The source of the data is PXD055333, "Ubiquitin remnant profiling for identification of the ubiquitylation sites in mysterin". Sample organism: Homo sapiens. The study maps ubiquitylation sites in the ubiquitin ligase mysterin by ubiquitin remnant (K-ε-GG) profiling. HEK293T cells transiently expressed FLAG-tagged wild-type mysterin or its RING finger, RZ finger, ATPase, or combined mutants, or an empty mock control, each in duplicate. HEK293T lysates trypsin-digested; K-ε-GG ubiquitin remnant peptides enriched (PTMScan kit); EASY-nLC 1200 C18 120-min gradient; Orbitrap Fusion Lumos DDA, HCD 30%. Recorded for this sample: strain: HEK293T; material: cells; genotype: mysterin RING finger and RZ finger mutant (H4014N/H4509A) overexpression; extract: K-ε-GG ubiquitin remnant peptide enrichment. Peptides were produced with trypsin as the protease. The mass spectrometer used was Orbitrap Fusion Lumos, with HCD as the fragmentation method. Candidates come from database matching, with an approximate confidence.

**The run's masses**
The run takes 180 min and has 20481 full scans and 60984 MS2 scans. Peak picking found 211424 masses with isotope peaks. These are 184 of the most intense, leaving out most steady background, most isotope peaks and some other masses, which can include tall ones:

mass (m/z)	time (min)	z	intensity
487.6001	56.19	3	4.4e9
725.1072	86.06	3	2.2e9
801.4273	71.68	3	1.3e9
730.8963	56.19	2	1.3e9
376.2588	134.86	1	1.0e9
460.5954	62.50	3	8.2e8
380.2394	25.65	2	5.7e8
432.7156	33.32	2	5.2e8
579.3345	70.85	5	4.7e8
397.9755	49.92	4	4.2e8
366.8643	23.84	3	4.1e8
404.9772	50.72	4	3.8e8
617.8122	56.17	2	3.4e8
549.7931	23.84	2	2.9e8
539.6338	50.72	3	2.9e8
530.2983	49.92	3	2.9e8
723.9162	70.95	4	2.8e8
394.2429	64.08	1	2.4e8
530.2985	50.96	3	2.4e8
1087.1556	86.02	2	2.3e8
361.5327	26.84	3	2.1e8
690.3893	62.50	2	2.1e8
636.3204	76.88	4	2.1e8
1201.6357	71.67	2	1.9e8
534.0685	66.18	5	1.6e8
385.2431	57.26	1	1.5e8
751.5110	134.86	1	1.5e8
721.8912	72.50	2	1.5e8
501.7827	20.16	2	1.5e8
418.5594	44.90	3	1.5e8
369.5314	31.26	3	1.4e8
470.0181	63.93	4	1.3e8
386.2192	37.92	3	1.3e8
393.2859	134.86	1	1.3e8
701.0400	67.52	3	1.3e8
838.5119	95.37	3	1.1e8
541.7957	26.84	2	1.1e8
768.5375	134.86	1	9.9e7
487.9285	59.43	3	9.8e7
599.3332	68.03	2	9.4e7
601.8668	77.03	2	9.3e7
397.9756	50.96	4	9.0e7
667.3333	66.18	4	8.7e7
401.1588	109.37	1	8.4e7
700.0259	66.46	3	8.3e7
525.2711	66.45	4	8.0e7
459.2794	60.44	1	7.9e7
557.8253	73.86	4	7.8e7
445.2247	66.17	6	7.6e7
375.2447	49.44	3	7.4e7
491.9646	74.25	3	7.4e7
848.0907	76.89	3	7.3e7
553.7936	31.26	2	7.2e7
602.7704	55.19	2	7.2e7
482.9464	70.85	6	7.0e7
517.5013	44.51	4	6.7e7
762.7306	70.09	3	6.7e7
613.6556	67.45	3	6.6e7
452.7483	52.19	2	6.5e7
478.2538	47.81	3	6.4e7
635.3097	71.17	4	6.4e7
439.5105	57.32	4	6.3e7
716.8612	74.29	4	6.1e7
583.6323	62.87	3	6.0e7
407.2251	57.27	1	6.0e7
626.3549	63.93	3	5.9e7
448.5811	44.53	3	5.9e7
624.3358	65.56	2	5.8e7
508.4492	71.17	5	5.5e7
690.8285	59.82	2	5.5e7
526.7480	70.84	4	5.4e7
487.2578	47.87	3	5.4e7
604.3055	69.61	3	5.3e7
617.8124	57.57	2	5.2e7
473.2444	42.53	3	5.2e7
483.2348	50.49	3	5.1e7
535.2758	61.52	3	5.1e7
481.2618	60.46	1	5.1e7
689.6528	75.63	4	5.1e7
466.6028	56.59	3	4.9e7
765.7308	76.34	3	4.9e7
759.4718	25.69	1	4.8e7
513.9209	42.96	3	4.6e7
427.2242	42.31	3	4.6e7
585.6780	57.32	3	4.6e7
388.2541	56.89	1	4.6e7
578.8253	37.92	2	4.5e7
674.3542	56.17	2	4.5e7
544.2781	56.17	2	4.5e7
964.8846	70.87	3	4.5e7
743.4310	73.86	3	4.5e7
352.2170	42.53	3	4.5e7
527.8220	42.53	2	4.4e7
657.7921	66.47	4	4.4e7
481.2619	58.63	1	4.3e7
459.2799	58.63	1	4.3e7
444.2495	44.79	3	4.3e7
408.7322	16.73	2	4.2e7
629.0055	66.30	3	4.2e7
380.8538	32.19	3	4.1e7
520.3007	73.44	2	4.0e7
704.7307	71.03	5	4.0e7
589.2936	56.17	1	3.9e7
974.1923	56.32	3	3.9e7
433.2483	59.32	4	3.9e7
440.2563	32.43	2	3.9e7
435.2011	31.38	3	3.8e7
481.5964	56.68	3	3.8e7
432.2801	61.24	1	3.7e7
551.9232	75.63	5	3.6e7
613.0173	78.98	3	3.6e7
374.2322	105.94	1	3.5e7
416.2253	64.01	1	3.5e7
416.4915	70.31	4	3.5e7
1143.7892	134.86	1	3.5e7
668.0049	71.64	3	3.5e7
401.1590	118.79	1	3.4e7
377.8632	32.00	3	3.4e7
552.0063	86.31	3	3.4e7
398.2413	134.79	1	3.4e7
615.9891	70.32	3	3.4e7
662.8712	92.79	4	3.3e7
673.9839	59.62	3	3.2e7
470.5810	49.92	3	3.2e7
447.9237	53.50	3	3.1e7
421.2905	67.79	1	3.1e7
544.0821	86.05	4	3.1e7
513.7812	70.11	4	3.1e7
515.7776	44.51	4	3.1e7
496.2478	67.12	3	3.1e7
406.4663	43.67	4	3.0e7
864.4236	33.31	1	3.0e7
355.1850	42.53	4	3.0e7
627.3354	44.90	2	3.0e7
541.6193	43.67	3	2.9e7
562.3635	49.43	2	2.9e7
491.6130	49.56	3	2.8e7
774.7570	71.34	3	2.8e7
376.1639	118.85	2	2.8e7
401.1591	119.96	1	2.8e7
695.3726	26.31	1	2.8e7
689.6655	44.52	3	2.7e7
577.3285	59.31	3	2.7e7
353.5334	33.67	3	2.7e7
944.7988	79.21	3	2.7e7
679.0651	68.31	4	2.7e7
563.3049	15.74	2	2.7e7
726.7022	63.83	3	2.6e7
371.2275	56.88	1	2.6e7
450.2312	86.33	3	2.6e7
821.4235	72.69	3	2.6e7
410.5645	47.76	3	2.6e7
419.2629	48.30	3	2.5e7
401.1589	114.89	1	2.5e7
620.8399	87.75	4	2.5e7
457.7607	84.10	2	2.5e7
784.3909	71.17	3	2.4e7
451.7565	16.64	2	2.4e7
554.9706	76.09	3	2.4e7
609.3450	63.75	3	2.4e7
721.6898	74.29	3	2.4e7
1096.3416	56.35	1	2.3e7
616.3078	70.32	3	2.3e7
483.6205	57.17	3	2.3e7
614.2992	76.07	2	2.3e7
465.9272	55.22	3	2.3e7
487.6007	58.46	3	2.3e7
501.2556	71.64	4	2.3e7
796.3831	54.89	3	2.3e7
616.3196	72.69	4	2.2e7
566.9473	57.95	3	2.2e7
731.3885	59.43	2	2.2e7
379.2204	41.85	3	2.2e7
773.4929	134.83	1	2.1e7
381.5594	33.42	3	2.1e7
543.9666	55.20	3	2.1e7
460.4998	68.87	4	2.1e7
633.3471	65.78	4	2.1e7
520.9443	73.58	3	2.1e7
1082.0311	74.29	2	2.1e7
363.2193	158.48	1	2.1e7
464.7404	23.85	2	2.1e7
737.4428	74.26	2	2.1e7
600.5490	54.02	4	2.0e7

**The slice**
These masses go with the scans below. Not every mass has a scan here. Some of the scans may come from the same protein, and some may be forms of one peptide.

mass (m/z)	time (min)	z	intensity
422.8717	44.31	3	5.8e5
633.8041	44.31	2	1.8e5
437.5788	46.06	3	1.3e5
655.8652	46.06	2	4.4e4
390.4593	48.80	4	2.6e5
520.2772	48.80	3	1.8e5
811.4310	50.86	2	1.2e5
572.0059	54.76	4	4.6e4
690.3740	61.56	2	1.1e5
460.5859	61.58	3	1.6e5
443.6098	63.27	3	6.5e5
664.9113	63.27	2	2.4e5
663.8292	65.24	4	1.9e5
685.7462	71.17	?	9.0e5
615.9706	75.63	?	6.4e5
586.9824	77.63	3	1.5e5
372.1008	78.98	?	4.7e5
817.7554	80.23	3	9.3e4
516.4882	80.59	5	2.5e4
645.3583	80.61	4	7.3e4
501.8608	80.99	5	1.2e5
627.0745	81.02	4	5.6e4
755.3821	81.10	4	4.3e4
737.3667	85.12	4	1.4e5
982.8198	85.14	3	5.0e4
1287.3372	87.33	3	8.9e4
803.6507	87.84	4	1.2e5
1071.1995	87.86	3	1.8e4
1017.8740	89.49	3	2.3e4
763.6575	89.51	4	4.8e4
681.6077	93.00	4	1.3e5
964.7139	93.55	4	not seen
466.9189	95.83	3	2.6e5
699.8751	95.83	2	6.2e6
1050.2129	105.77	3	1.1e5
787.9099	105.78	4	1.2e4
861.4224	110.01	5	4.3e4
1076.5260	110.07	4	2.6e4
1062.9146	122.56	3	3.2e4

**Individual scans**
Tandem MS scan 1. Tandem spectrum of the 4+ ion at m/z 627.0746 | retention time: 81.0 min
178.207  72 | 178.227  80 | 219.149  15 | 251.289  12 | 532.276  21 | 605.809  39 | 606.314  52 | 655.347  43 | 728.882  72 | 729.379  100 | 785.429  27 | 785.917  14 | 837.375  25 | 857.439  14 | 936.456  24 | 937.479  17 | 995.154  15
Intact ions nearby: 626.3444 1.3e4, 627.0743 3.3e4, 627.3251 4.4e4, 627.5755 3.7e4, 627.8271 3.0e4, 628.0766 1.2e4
Proposed sequence: MYKTTPDVIFVFGFRTHFGGGK
Confidence: fairly high
Assignments: y13^2 iso1 (729.379), y13^2 (728.882), y11^2 iso1 (606.314), y12^2 (655.347), y11^2 (605.809), y14^2 (785.429), b7 (837.375), b8 (936.456), y10^2 (532.276)

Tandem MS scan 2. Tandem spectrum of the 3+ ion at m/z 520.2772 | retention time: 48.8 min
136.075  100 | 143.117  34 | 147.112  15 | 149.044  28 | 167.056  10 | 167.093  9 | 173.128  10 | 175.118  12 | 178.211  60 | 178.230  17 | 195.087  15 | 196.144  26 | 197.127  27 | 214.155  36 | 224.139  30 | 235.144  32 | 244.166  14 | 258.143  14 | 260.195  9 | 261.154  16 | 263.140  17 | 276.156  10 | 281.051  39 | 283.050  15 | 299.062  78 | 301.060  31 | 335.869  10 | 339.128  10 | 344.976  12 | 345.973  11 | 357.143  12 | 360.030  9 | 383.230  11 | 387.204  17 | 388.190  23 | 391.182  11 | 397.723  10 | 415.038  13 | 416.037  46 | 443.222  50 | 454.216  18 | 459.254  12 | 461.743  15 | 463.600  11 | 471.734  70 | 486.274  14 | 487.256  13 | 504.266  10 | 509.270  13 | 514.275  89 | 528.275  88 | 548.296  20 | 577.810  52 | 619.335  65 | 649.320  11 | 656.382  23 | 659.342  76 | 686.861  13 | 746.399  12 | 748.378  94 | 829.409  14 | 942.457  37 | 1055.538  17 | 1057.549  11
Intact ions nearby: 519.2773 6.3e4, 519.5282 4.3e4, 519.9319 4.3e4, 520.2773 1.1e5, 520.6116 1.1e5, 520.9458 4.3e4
Proposed sequence: QLYVLGHEAMK[GG]R
Confidence: high
Assignments: Imm-Y (136.075), y5 (748.378), precursor-H2O^3 (514.275), y8^2 (528.275), y10^2 (659.342), y7^2 (471.734), y4 (619.335), y9^2 (577.810), y6^2 (443.222), y7 (942.457), a2 (214.155), internal YV-CO (235.144), b2-H2O (224.139), b6-H2O (656.382), b3-NH3 (388.190), y3 (548.296), b3-H2O (387.204), y8 (1055.538), internal YV (263.140), b8-H2O^2 (461.743), internal GH (195.087), b4-H2O (486.274), b4-NH3 (487.256), y1 (175.118), internal GH-CO (167.093)

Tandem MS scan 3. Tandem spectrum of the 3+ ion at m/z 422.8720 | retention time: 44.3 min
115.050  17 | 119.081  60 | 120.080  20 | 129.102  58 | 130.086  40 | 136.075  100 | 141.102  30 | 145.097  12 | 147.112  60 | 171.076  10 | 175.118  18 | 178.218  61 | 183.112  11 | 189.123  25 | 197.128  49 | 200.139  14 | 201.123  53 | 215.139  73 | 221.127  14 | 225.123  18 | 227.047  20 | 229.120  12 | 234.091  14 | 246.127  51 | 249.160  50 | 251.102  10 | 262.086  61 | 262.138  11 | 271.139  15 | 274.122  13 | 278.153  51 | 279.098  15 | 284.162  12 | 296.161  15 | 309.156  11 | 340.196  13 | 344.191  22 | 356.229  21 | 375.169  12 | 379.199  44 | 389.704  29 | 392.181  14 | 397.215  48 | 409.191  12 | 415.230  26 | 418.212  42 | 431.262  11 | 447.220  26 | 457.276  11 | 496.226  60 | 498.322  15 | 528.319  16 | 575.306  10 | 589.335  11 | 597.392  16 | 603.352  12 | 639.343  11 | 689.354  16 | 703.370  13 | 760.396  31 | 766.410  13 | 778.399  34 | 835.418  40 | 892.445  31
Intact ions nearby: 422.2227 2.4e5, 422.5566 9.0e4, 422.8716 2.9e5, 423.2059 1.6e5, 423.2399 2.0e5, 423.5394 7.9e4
Proposed sequence: TC[Carbamidomethyl]LGPK[GG]SMMK
Confidence: high
Assignments: b2 (262.086), y4 (496.226), y1 (147.112), y1-H2O (129.102), y2 (278.153), y6^2 (418.212), y6 (835.418), y1-NH3 (130.086), y7 (892.445), a2 (234.091), b3 (375.169), y3 (409.191)

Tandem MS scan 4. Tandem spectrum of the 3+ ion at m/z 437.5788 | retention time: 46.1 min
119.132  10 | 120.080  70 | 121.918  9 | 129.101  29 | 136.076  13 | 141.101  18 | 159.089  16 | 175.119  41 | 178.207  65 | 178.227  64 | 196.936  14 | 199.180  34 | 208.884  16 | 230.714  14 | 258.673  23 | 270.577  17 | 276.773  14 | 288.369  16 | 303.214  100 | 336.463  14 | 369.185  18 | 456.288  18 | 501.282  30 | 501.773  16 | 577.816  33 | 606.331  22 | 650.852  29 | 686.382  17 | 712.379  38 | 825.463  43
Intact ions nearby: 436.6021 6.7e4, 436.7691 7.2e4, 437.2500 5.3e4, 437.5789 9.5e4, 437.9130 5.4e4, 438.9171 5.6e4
Proposed sequence: VGSK[GG]LFFDKR
Confidence: high
Assignments: y2 (303.214), Imm-F (120.080), y6 (825.463), y1 (175.119), y5 (712.379), y8^2 (577.816), a2 (129.101), y9^2 (606.331)

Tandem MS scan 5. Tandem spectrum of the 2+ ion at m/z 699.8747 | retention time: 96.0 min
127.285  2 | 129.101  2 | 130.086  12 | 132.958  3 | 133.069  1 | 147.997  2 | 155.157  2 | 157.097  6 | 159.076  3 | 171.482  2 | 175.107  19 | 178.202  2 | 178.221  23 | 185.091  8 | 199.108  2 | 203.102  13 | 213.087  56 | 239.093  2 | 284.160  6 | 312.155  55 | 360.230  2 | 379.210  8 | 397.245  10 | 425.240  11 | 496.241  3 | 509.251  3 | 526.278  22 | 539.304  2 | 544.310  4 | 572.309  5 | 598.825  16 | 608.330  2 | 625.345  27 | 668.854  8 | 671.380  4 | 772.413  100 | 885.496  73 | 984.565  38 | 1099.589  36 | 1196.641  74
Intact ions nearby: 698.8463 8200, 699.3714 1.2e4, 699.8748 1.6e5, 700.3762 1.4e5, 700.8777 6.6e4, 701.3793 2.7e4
Proposed sequence: TTPDVIFVFGFR
Confidence: high
Assignments: y6 (772.413), y10 (1196.641), y7 (885.496), internal PD (213.087), internal PDV (312.155), y8 (984.565), y9 (1099.589), y5 (625.345), y4 (526.278), a2 (175.107), y10^2 (598.825), b2 (203.102), internal PDVI (425.240), b2-H2O (185.091), y3 (379.210), internal PDVIF (572.309), internal PDVIFV (671.380), y4-NH3 (509.251), b5-H2O (496.241), internal VIF (360.230), internal TP (199.108)

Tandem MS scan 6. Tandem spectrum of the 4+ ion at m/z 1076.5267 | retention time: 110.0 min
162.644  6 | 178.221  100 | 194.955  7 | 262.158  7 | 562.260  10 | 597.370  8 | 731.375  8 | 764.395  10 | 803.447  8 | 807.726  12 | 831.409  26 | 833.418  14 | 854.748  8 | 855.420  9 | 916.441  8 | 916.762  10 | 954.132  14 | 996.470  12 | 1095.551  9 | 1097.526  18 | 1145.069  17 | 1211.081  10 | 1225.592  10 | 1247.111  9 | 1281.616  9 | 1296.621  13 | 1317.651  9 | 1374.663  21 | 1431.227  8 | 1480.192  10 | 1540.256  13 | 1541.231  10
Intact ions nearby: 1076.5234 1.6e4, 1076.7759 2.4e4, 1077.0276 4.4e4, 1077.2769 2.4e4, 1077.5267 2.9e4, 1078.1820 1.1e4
Proposed sequence: RC[Carbamidomethyl]PHPLTFDVNNPLHLDYVMAAANLFAQTYGLTGSQDR
Confidence: fairly high
Assignments: b14^2 (831.409), y10 (1097.526), b19^2 (1145.069), b25^3 (954.132), y8 (833.418), y12 (1296.621), y9 (996.470), y5 (562.260), y11 (1225.592), b18^2 (1095.551), b22^2 (1281.616), b22^3 (854.748), b24^3 (916.441)

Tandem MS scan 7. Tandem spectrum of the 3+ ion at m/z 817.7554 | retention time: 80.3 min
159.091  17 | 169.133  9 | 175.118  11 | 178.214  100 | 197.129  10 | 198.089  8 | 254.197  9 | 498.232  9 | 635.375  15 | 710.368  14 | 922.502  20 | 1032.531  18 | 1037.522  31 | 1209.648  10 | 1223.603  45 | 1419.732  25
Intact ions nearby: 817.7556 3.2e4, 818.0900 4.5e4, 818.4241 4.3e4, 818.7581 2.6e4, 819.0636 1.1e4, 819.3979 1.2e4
Proposed sequence: TK[GG]TISQTSAPVWDESASFLIR
Confidence: fairly high
Assignments: y10 (1223.603), y9 (1037.522), y12 (1419.732), y8 (922.502), b9 (1032.531), Imm-W (159.091), y5 (635.375), y12^2 (710.368), y1 (175.118), internal PV (197.129), internal PV-CO (169.133), internal PVWD (498.232)

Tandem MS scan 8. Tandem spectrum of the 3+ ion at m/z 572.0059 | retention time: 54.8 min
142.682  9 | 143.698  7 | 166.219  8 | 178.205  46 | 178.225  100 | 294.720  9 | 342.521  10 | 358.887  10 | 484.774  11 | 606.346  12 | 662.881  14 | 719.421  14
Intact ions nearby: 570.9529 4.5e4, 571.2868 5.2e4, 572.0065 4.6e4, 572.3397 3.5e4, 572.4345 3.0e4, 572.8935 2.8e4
Proposed sequence: YLILKDPNK[GG]QVIR
Confidence: low
Next best: YLILK[GG]DPNKQVIR - low
The fragments leave the site open.
Assignments (top candidate): y11^2 (719.421), y10^2 (662.881), y9^2 (606.346)

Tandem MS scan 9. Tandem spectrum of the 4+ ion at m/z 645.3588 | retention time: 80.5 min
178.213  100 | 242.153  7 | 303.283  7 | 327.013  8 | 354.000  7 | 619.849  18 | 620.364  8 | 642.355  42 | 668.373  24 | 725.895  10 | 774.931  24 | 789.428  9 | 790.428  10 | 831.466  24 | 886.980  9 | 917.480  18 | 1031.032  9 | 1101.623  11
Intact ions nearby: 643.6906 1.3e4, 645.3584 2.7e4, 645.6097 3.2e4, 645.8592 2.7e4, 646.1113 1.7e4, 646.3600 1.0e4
Proposed sequence: RVLSGEFQIVNPHLLK[GG]DLTER
Confidence: fairly high
Assignments: b6 (642.355), y12^2 (774.931), y10^2 (668.373), y13^2 (831.466), b8 (917.480), y9^2 (619.849), y8 (1101.623), b7 (789.428), y14-NH3^2 (886.980)

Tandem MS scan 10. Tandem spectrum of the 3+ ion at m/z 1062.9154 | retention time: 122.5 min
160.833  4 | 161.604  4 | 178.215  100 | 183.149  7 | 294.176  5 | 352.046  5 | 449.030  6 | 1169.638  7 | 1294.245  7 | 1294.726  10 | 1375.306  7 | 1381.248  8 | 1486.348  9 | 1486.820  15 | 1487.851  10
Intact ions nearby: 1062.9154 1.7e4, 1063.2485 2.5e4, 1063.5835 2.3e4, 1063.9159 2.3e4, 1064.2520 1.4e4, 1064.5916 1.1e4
Proposed sequence: none found

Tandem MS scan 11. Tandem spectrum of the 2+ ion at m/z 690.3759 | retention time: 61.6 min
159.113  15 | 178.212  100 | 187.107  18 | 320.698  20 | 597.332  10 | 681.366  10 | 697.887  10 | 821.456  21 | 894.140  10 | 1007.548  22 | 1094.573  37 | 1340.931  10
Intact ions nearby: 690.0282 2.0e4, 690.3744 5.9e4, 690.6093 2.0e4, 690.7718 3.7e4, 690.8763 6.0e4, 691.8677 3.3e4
Proposed sequence: SVVSWK[GG]TGVFR
Confidence: fairly high
Assignments: y8 (1094.573), y7 (1007.548), y6 (821.456), b2 (187.107), a2 (159.113), y9^2 (597.332), precursor-H2O^2 (681.366)

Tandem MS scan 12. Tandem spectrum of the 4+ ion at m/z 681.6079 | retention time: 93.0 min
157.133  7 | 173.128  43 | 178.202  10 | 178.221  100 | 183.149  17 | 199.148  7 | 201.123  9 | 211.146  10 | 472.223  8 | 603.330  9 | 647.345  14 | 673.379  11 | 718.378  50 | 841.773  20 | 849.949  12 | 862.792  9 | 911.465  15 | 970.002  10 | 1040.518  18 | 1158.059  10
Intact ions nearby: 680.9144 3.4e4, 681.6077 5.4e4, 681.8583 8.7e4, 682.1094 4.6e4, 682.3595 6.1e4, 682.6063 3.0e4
Proposed sequence: SIPIC[Carbamidomethyl]TLK[GG]NFPNAIEHTLQWAR
Confidence: low
Assignments: y12^2 (718.378), a2 (173.128), y20^3 (841.773), y8 (1040.518), internal IP-CO (183.149), y5 (673.379), y15^2 (970.002), internal IP (211.146), b2 (201.123), internal PIC[Carbamidomethyl]T (472.223)

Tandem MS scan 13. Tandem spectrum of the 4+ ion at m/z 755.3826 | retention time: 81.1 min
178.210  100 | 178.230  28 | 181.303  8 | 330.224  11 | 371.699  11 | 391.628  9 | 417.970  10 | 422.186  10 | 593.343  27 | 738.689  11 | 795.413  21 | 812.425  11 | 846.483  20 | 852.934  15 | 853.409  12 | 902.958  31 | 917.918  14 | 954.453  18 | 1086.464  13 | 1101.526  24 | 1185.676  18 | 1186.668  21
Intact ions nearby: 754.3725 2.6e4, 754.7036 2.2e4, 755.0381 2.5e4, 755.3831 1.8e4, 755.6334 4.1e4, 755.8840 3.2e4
Proposed sequence: KIGDEYFTFITDC[Carbamidomethyl]KDPK[GG]AC[Carbamidomethyl]TILLR
Confidence: fairly high
Assignments: y14^2 (902.958), y9^2 (593.343), b9 (1101.526), y7 (846.483), y9 (1185.676), b8 (954.453), b7 (853.409)

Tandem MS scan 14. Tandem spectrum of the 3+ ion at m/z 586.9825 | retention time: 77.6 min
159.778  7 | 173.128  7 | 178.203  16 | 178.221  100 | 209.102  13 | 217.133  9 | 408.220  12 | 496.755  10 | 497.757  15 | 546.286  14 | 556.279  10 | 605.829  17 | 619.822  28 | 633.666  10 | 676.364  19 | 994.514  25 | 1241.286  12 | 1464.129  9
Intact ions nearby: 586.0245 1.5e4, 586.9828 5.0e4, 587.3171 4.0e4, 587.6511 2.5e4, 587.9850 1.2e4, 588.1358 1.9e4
Proposed sequence: HANAKPFEVPFLK[GG]F
Confidence: fairly high
Assignments: b11^2 (619.822), b9 (994.514), b12^2 (676.364), b9^2 (497.757), b10^2 (546.286), b2 (209.102), y2 (408.220)

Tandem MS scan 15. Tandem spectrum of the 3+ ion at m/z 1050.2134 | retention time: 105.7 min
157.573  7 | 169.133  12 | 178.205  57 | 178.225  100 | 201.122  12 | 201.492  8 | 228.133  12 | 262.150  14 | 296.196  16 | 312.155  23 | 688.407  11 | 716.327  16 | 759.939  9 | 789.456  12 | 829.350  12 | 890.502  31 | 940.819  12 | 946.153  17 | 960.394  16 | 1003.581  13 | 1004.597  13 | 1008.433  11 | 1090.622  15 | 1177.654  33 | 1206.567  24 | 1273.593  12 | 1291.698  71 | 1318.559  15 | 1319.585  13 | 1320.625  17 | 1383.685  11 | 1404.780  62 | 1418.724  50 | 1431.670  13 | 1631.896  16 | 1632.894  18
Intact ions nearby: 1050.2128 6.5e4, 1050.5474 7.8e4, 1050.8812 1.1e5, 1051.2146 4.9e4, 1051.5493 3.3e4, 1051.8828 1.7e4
Proposed sequence: ISIPVDISDSDMMLNIINSSITTK[GG]AISR
Confidence: fairly high
Assignments: y11 (1291.698), y12 (1404.780), y10 (1177.654), y7 (890.502), internal PVD (312.155), y14 iso1 (1632.894), y14 (1631.896), b3-H2O (296.196), y9 (1090.622), y2 (262.150), y8 (1003.581), y6 (789.456), b12 (1273.593), b2 (201.122), y5 (688.407)

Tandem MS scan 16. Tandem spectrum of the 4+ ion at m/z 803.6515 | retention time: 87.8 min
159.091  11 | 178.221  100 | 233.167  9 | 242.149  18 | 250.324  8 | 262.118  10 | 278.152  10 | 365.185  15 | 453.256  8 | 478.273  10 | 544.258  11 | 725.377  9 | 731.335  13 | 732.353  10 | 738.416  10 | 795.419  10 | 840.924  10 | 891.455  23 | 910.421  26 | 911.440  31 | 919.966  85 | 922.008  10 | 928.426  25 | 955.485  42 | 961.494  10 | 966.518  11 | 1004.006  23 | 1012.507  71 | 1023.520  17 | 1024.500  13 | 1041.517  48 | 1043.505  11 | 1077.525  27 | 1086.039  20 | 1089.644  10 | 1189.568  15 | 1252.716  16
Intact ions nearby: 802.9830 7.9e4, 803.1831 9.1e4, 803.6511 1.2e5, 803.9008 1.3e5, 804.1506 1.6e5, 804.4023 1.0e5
Proposed sequence: WFTHASPTLFNAGTNRPQLSSC[Carbamidomethyl]FLLSMK
Confidence: fairly high
Assignments: y16^2 (919.966), y18^2 (1012.507), b9 (1041.517), y17^2 (955.485), y16-NH3^2 (911.440), y19-NH3^2 (1077.525), b8-H2O (910.421), b8 (928.426), y15^2 (891.455), y19^2 (1086.039), internal QL (242.149), y3 (365.185), Imm-W (159.091), y4 (478.273), y2 (278.152), internal FN (262.118), y14^2 (840.924), y6 (738.416)

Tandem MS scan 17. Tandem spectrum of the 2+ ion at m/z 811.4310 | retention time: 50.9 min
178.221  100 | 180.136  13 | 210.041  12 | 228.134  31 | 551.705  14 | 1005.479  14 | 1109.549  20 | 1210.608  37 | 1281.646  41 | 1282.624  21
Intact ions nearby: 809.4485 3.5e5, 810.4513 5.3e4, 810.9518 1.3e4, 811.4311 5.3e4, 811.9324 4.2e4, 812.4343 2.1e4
Proposed sequence: GAVIATELK[GG]NNSYK
Confidence: medium
Next best: GAVIATELKNNSYK[GG] - very low
The fragments leave the site open.
Assignments (top candidate): y10 (1281.646), y9 (1210.608), b3 (228.134), y8 (1109.549)

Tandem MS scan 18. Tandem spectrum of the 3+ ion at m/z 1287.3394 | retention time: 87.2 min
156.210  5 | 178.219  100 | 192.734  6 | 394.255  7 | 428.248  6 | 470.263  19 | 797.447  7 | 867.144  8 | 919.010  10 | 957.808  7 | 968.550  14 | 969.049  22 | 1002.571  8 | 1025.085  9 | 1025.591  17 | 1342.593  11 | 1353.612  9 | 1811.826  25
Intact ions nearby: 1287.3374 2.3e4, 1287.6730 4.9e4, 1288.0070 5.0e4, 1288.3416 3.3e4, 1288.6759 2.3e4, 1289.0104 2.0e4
Proposed sequence: K[GG]PLLESGTLGTKGNVQVVIPFLTESYSSSQDPPEK
Confidence: low
Next best: KPLLESGTLGTK[GG]GNVQVVIPFLTESYSSSQDPPEK - very low
The fragments leave the site open.
Assignments (top candidate): y16 (1811.826), b18^2 iso1 (969.049), y4 (470.263), b19^2 iso1 (1025.591), b18^2 (968.550), b17^2 (919.010), b19^2 (1025.085)

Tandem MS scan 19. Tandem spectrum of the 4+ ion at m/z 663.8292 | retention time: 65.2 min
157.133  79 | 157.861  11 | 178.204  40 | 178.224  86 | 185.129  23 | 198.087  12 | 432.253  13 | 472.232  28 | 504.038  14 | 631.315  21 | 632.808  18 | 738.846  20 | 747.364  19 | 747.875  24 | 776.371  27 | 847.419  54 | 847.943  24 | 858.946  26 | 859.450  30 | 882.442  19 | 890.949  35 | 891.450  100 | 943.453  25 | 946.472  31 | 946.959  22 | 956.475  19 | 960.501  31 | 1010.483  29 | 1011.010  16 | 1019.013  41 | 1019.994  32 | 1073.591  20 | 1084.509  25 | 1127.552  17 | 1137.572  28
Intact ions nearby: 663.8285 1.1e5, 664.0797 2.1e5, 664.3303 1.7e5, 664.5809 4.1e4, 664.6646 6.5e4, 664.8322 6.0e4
Proposed sequence: AIGSASEGAQSSLQEVYHK[GG]SM[Oxidation]TLK
Confidence: medium
Next best: AIGSASEGAQSSLQEVYHKSM[Oxidation]TLK[GG] - very low
The fragments leave the site open.
Assignments (top candidate): a2 (157.133), y13^2 (847.419), y17^2 (1019.013), y14^2 (890.949), y15-NH3^2 (946.472), y14-CH4SO^2 iso1 (859.450), y17-NH3^2 (1010.483), y8 (1137.572), y14-CH4SO^2 (858.946), b2 (185.129), y11-NH3^2 (738.846), y14-NH3^2 (882.442), y11^2 (747.364)

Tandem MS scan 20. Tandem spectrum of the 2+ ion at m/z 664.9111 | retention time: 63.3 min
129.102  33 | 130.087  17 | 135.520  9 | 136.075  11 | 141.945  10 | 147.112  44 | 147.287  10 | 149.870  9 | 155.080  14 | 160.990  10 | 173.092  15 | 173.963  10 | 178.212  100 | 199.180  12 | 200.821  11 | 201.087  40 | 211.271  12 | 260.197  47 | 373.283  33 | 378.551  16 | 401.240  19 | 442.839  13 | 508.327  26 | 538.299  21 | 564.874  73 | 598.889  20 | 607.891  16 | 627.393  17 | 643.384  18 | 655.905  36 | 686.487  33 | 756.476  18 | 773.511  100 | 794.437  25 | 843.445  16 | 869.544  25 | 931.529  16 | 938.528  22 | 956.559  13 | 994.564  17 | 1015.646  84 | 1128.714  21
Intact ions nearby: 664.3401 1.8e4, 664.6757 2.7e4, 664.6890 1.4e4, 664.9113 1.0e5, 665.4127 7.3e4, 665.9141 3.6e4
Proposed sequence: EAIK[GG]SSLIILK
Confidence: high
Assignments: y7 (773.511), y8 (1015.646), y9^2 (564.874), y2 (260.197), y1 (147.112), b2 (201.087), precursor-H2O^2 (655.905), y1-H2O (129.102), y3 (373.283), y6 (686.487), y8^2 (508.327), b8-H2O (938.528), b4-H2O (538.299), y9 (1128.714), internal SSLI (401.240), y7-NH3 (756.476), y1-NH3 (130.087), b7 (843.445), a2 (173.092), b8 (956.559)

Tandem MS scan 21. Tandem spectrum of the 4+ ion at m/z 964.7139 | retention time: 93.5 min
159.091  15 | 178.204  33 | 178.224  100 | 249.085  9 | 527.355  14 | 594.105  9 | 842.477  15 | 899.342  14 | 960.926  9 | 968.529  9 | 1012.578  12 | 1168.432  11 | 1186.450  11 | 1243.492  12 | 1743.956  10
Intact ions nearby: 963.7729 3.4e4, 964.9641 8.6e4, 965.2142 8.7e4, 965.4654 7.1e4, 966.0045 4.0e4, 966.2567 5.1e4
Proposed sequence: HTQENC[Carbamidomethyl]ETWGVNGETGTLVDMK[GG]ELGIWEPLAVK
Confidence: low
Assignments: Imm-W (159.091), y7 (842.477), y5 (527.355), b7 (899.342), b10 (1243.492), y9 (1012.578), b9-H2O (1168.432), b9 (1186.450)

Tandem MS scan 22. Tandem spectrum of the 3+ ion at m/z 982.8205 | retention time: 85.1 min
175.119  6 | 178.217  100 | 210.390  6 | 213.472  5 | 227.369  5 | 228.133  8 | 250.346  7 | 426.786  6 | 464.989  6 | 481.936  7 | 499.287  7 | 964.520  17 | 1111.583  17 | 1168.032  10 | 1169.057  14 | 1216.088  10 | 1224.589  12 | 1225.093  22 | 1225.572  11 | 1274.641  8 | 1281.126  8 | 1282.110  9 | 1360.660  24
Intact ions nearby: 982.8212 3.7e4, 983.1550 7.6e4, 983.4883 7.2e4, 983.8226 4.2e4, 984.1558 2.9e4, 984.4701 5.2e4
Proposed sequence: LNSAIIYDRDFSYNYFGFK[GG]TLER
Confidence: fairly high
Assignments: y18^2 iso1 (1225.093), y7 (964.520), y8 (1111.583), y18^2 (1224.589), y17^2 (1168.032), y18-NH3^2 (1216.088), b2 (228.133), y9 (1274.641), y19^2 (1281.126), b5 (499.287), y1 (175.119)

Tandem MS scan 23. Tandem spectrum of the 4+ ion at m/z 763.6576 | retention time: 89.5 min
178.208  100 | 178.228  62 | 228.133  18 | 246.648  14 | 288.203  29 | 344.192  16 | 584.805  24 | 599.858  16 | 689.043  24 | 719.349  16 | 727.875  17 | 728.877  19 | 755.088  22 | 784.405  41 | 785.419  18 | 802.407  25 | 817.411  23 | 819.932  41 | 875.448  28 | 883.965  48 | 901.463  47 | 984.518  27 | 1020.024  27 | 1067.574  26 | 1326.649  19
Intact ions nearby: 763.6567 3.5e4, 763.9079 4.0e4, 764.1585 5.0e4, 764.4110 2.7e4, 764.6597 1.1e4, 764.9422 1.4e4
Proposed sequence: LSK[GG]EETVLATVQALQTASHLSQQADLR
Confidence: fairly high
Assignments: y16^2 (883.965), b7 (901.463), y14^2 (784.405), y15^2 (819.932), y2 (288.203), y16-NH3^2 (875.448), b18-NH3^2 (984.518), y9 (1067.574), b6 (802.407), b10-H2O^2 (584.805), y7 (817.411), internal VQ (228.133), y13^2 (727.875), y13-NH3^2 (719.349)

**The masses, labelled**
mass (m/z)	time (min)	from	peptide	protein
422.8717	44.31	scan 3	TC[Carbamidomethyl]LGPK[GG]SMMK	CCT3
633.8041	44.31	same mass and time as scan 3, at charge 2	TC[Carbamidomethyl]LGPK[GG]SMMK	CCT3
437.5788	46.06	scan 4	VGSK[GG]LFFDKR	EIF3D
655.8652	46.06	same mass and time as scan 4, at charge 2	VGSK[GG]LFFDKR	EIF3D
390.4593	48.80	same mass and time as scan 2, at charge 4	QLYVLGHEAMK[GG]R	UBA1
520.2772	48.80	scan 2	QLYVLGHEAMK[GG]R	UBA1
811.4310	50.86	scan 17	GAVIATELK[GG]NNSYK (site uncertain)	EIF3D
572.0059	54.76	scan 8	YLILKDPNK[GG]QVIR (site uncertain)	EIF3D
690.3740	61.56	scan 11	SVVSWK[GG]TGVFR	APOBEC3C
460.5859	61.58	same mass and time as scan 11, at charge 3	SVVSWK[GG]TGVFR	APOBEC3C
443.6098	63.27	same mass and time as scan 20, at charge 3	EAIK[GG]SSLIILK	PSMA5
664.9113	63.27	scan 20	EAIK[GG]SSLIILK	PSMA5
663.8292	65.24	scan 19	AIGSASEGAQSSLQEVYHK[GG]SM[Oxidation]TLK (site uncertain)	PSMA5
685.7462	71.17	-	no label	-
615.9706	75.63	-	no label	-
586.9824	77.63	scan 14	HANAKPFEVPFLK[GG]F	NUDT5
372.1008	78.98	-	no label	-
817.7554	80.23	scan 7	TK[GG]TISQTSAPVWDESASFLIR	ESYT1
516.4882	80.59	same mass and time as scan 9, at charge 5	RVLSGEFQIVNPHLLK[GG]DLTER	RRM1
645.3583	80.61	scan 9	RVLSGEFQIVNPHLLK[GG]DLTER	RRM1
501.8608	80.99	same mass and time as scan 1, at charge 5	MYKTTPDVIFVFGFRTHFGGGK	RPS24
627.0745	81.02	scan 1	MYKTTPDVIFVFGFRTHFGGGK	RPS24
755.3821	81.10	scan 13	KIGDEYFTFITDC[Carbamidomethyl]KDPK[GG]AC[Carbamidomethyl]TILLR	CCT3
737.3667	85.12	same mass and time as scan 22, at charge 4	LNSAIIYDRDFSYNYFGFK[GG]TLER	RRM1
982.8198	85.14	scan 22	LNSAIIYDRDFSYNYFGFK[GG]TLER	RRM1
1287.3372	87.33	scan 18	K[GG]PLLESGTLGTKGNVQVVIPFLTESYSSSQDPPEK (only a guess)	UBA1, if the peptide is right
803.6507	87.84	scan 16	WFTHASPTLFNAGTNRPQLSSC[Carbamidomethyl]FLLSMK	RRM1
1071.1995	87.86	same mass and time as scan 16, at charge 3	WFTHASPTLFNAGTNRPQLSSC[Carbamidomethyl]FLLSMK	RRM1
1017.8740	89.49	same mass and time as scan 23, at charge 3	LSK[GG]EETVLATVQALQTASHLSQQADLR	RPN2
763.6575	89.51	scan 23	LSK[GG]EETVLATVQALQTASHLSQQADLR	RPN2
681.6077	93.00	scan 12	SIPIC[Carbamidomethyl]TLK[GG]NFPNAIEHTLQWAR (uncertain)	UBA1, if the peptide is right
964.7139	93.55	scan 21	HTQENC[Carbamidomethyl]ETWGVNGETGTLVDMK[GG]ELGIWEPLAVK (uncertain)	CCT3, if the peptide is right
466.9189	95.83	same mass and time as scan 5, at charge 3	TTPDVIFVFGFR	RPS24
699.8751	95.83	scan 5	TTPDVIFVFGFR	RPS24
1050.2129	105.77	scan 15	ISIPVDISDSDMMLNIINSSITTK[GG]AISR	CCT3
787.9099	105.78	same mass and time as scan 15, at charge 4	ISIPVDISDSDMMLNIINSSITTK[GG]AISR	CCT3
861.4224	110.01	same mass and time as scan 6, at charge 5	RC[Carbamidomethyl]PHPLTFDVNNPLHLDYVMAAANLFAQTYGLTGSQDR	UBA1
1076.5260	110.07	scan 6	RC[Carbamidomethyl]PHPLTFDVNNPLHLDYVMAAANLFAQTYGLTGSQDR	UBA1
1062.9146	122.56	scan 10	no label	-

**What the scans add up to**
- Scans 1 and 5: 2 peptides of Small ribosomal subunit protein eS24 (RPS24, P62847). These scans cover residues 47-68 of its 133 residues.
- Scans 2 and 6: 2 peptides of Ubiquitin-like modifier-activating enzyme 1 (UBA1, P22314). These scans cover residues 58-69 and 747-784 of its 1058 residues. Scans 12 and 18 may belong here too.
- Scans 3, 13 and 15: 3 peptides of T-complex protein 1 subunit gamma (CCT3, P49368). These scans cover residues 39-48, 140-167 and 354-377 of its 545 residues. Scan 21 may belong here too.
- Scans 4, 8 and 17: 3 peptides of Eukaryotic translation initiation factor 3 subunit D (EIF3D, O15371). These scans cover residues 272-281, 418-431 and 506-518 of its 548 residues.
- Scans 9, 16 and 22: 3 peptides of Ribonucleoside-diphosphate reductase large subunit (RRM1, P23921). These scans cover residues 131-153, 197-224 and 628-648 of its 792 residues.
- Scans 19 and 20: 2 peptides of Proteasome subunit alpha type-5 (PSMA5, P28066). These scans cover residues 169-203 of its 241 residues.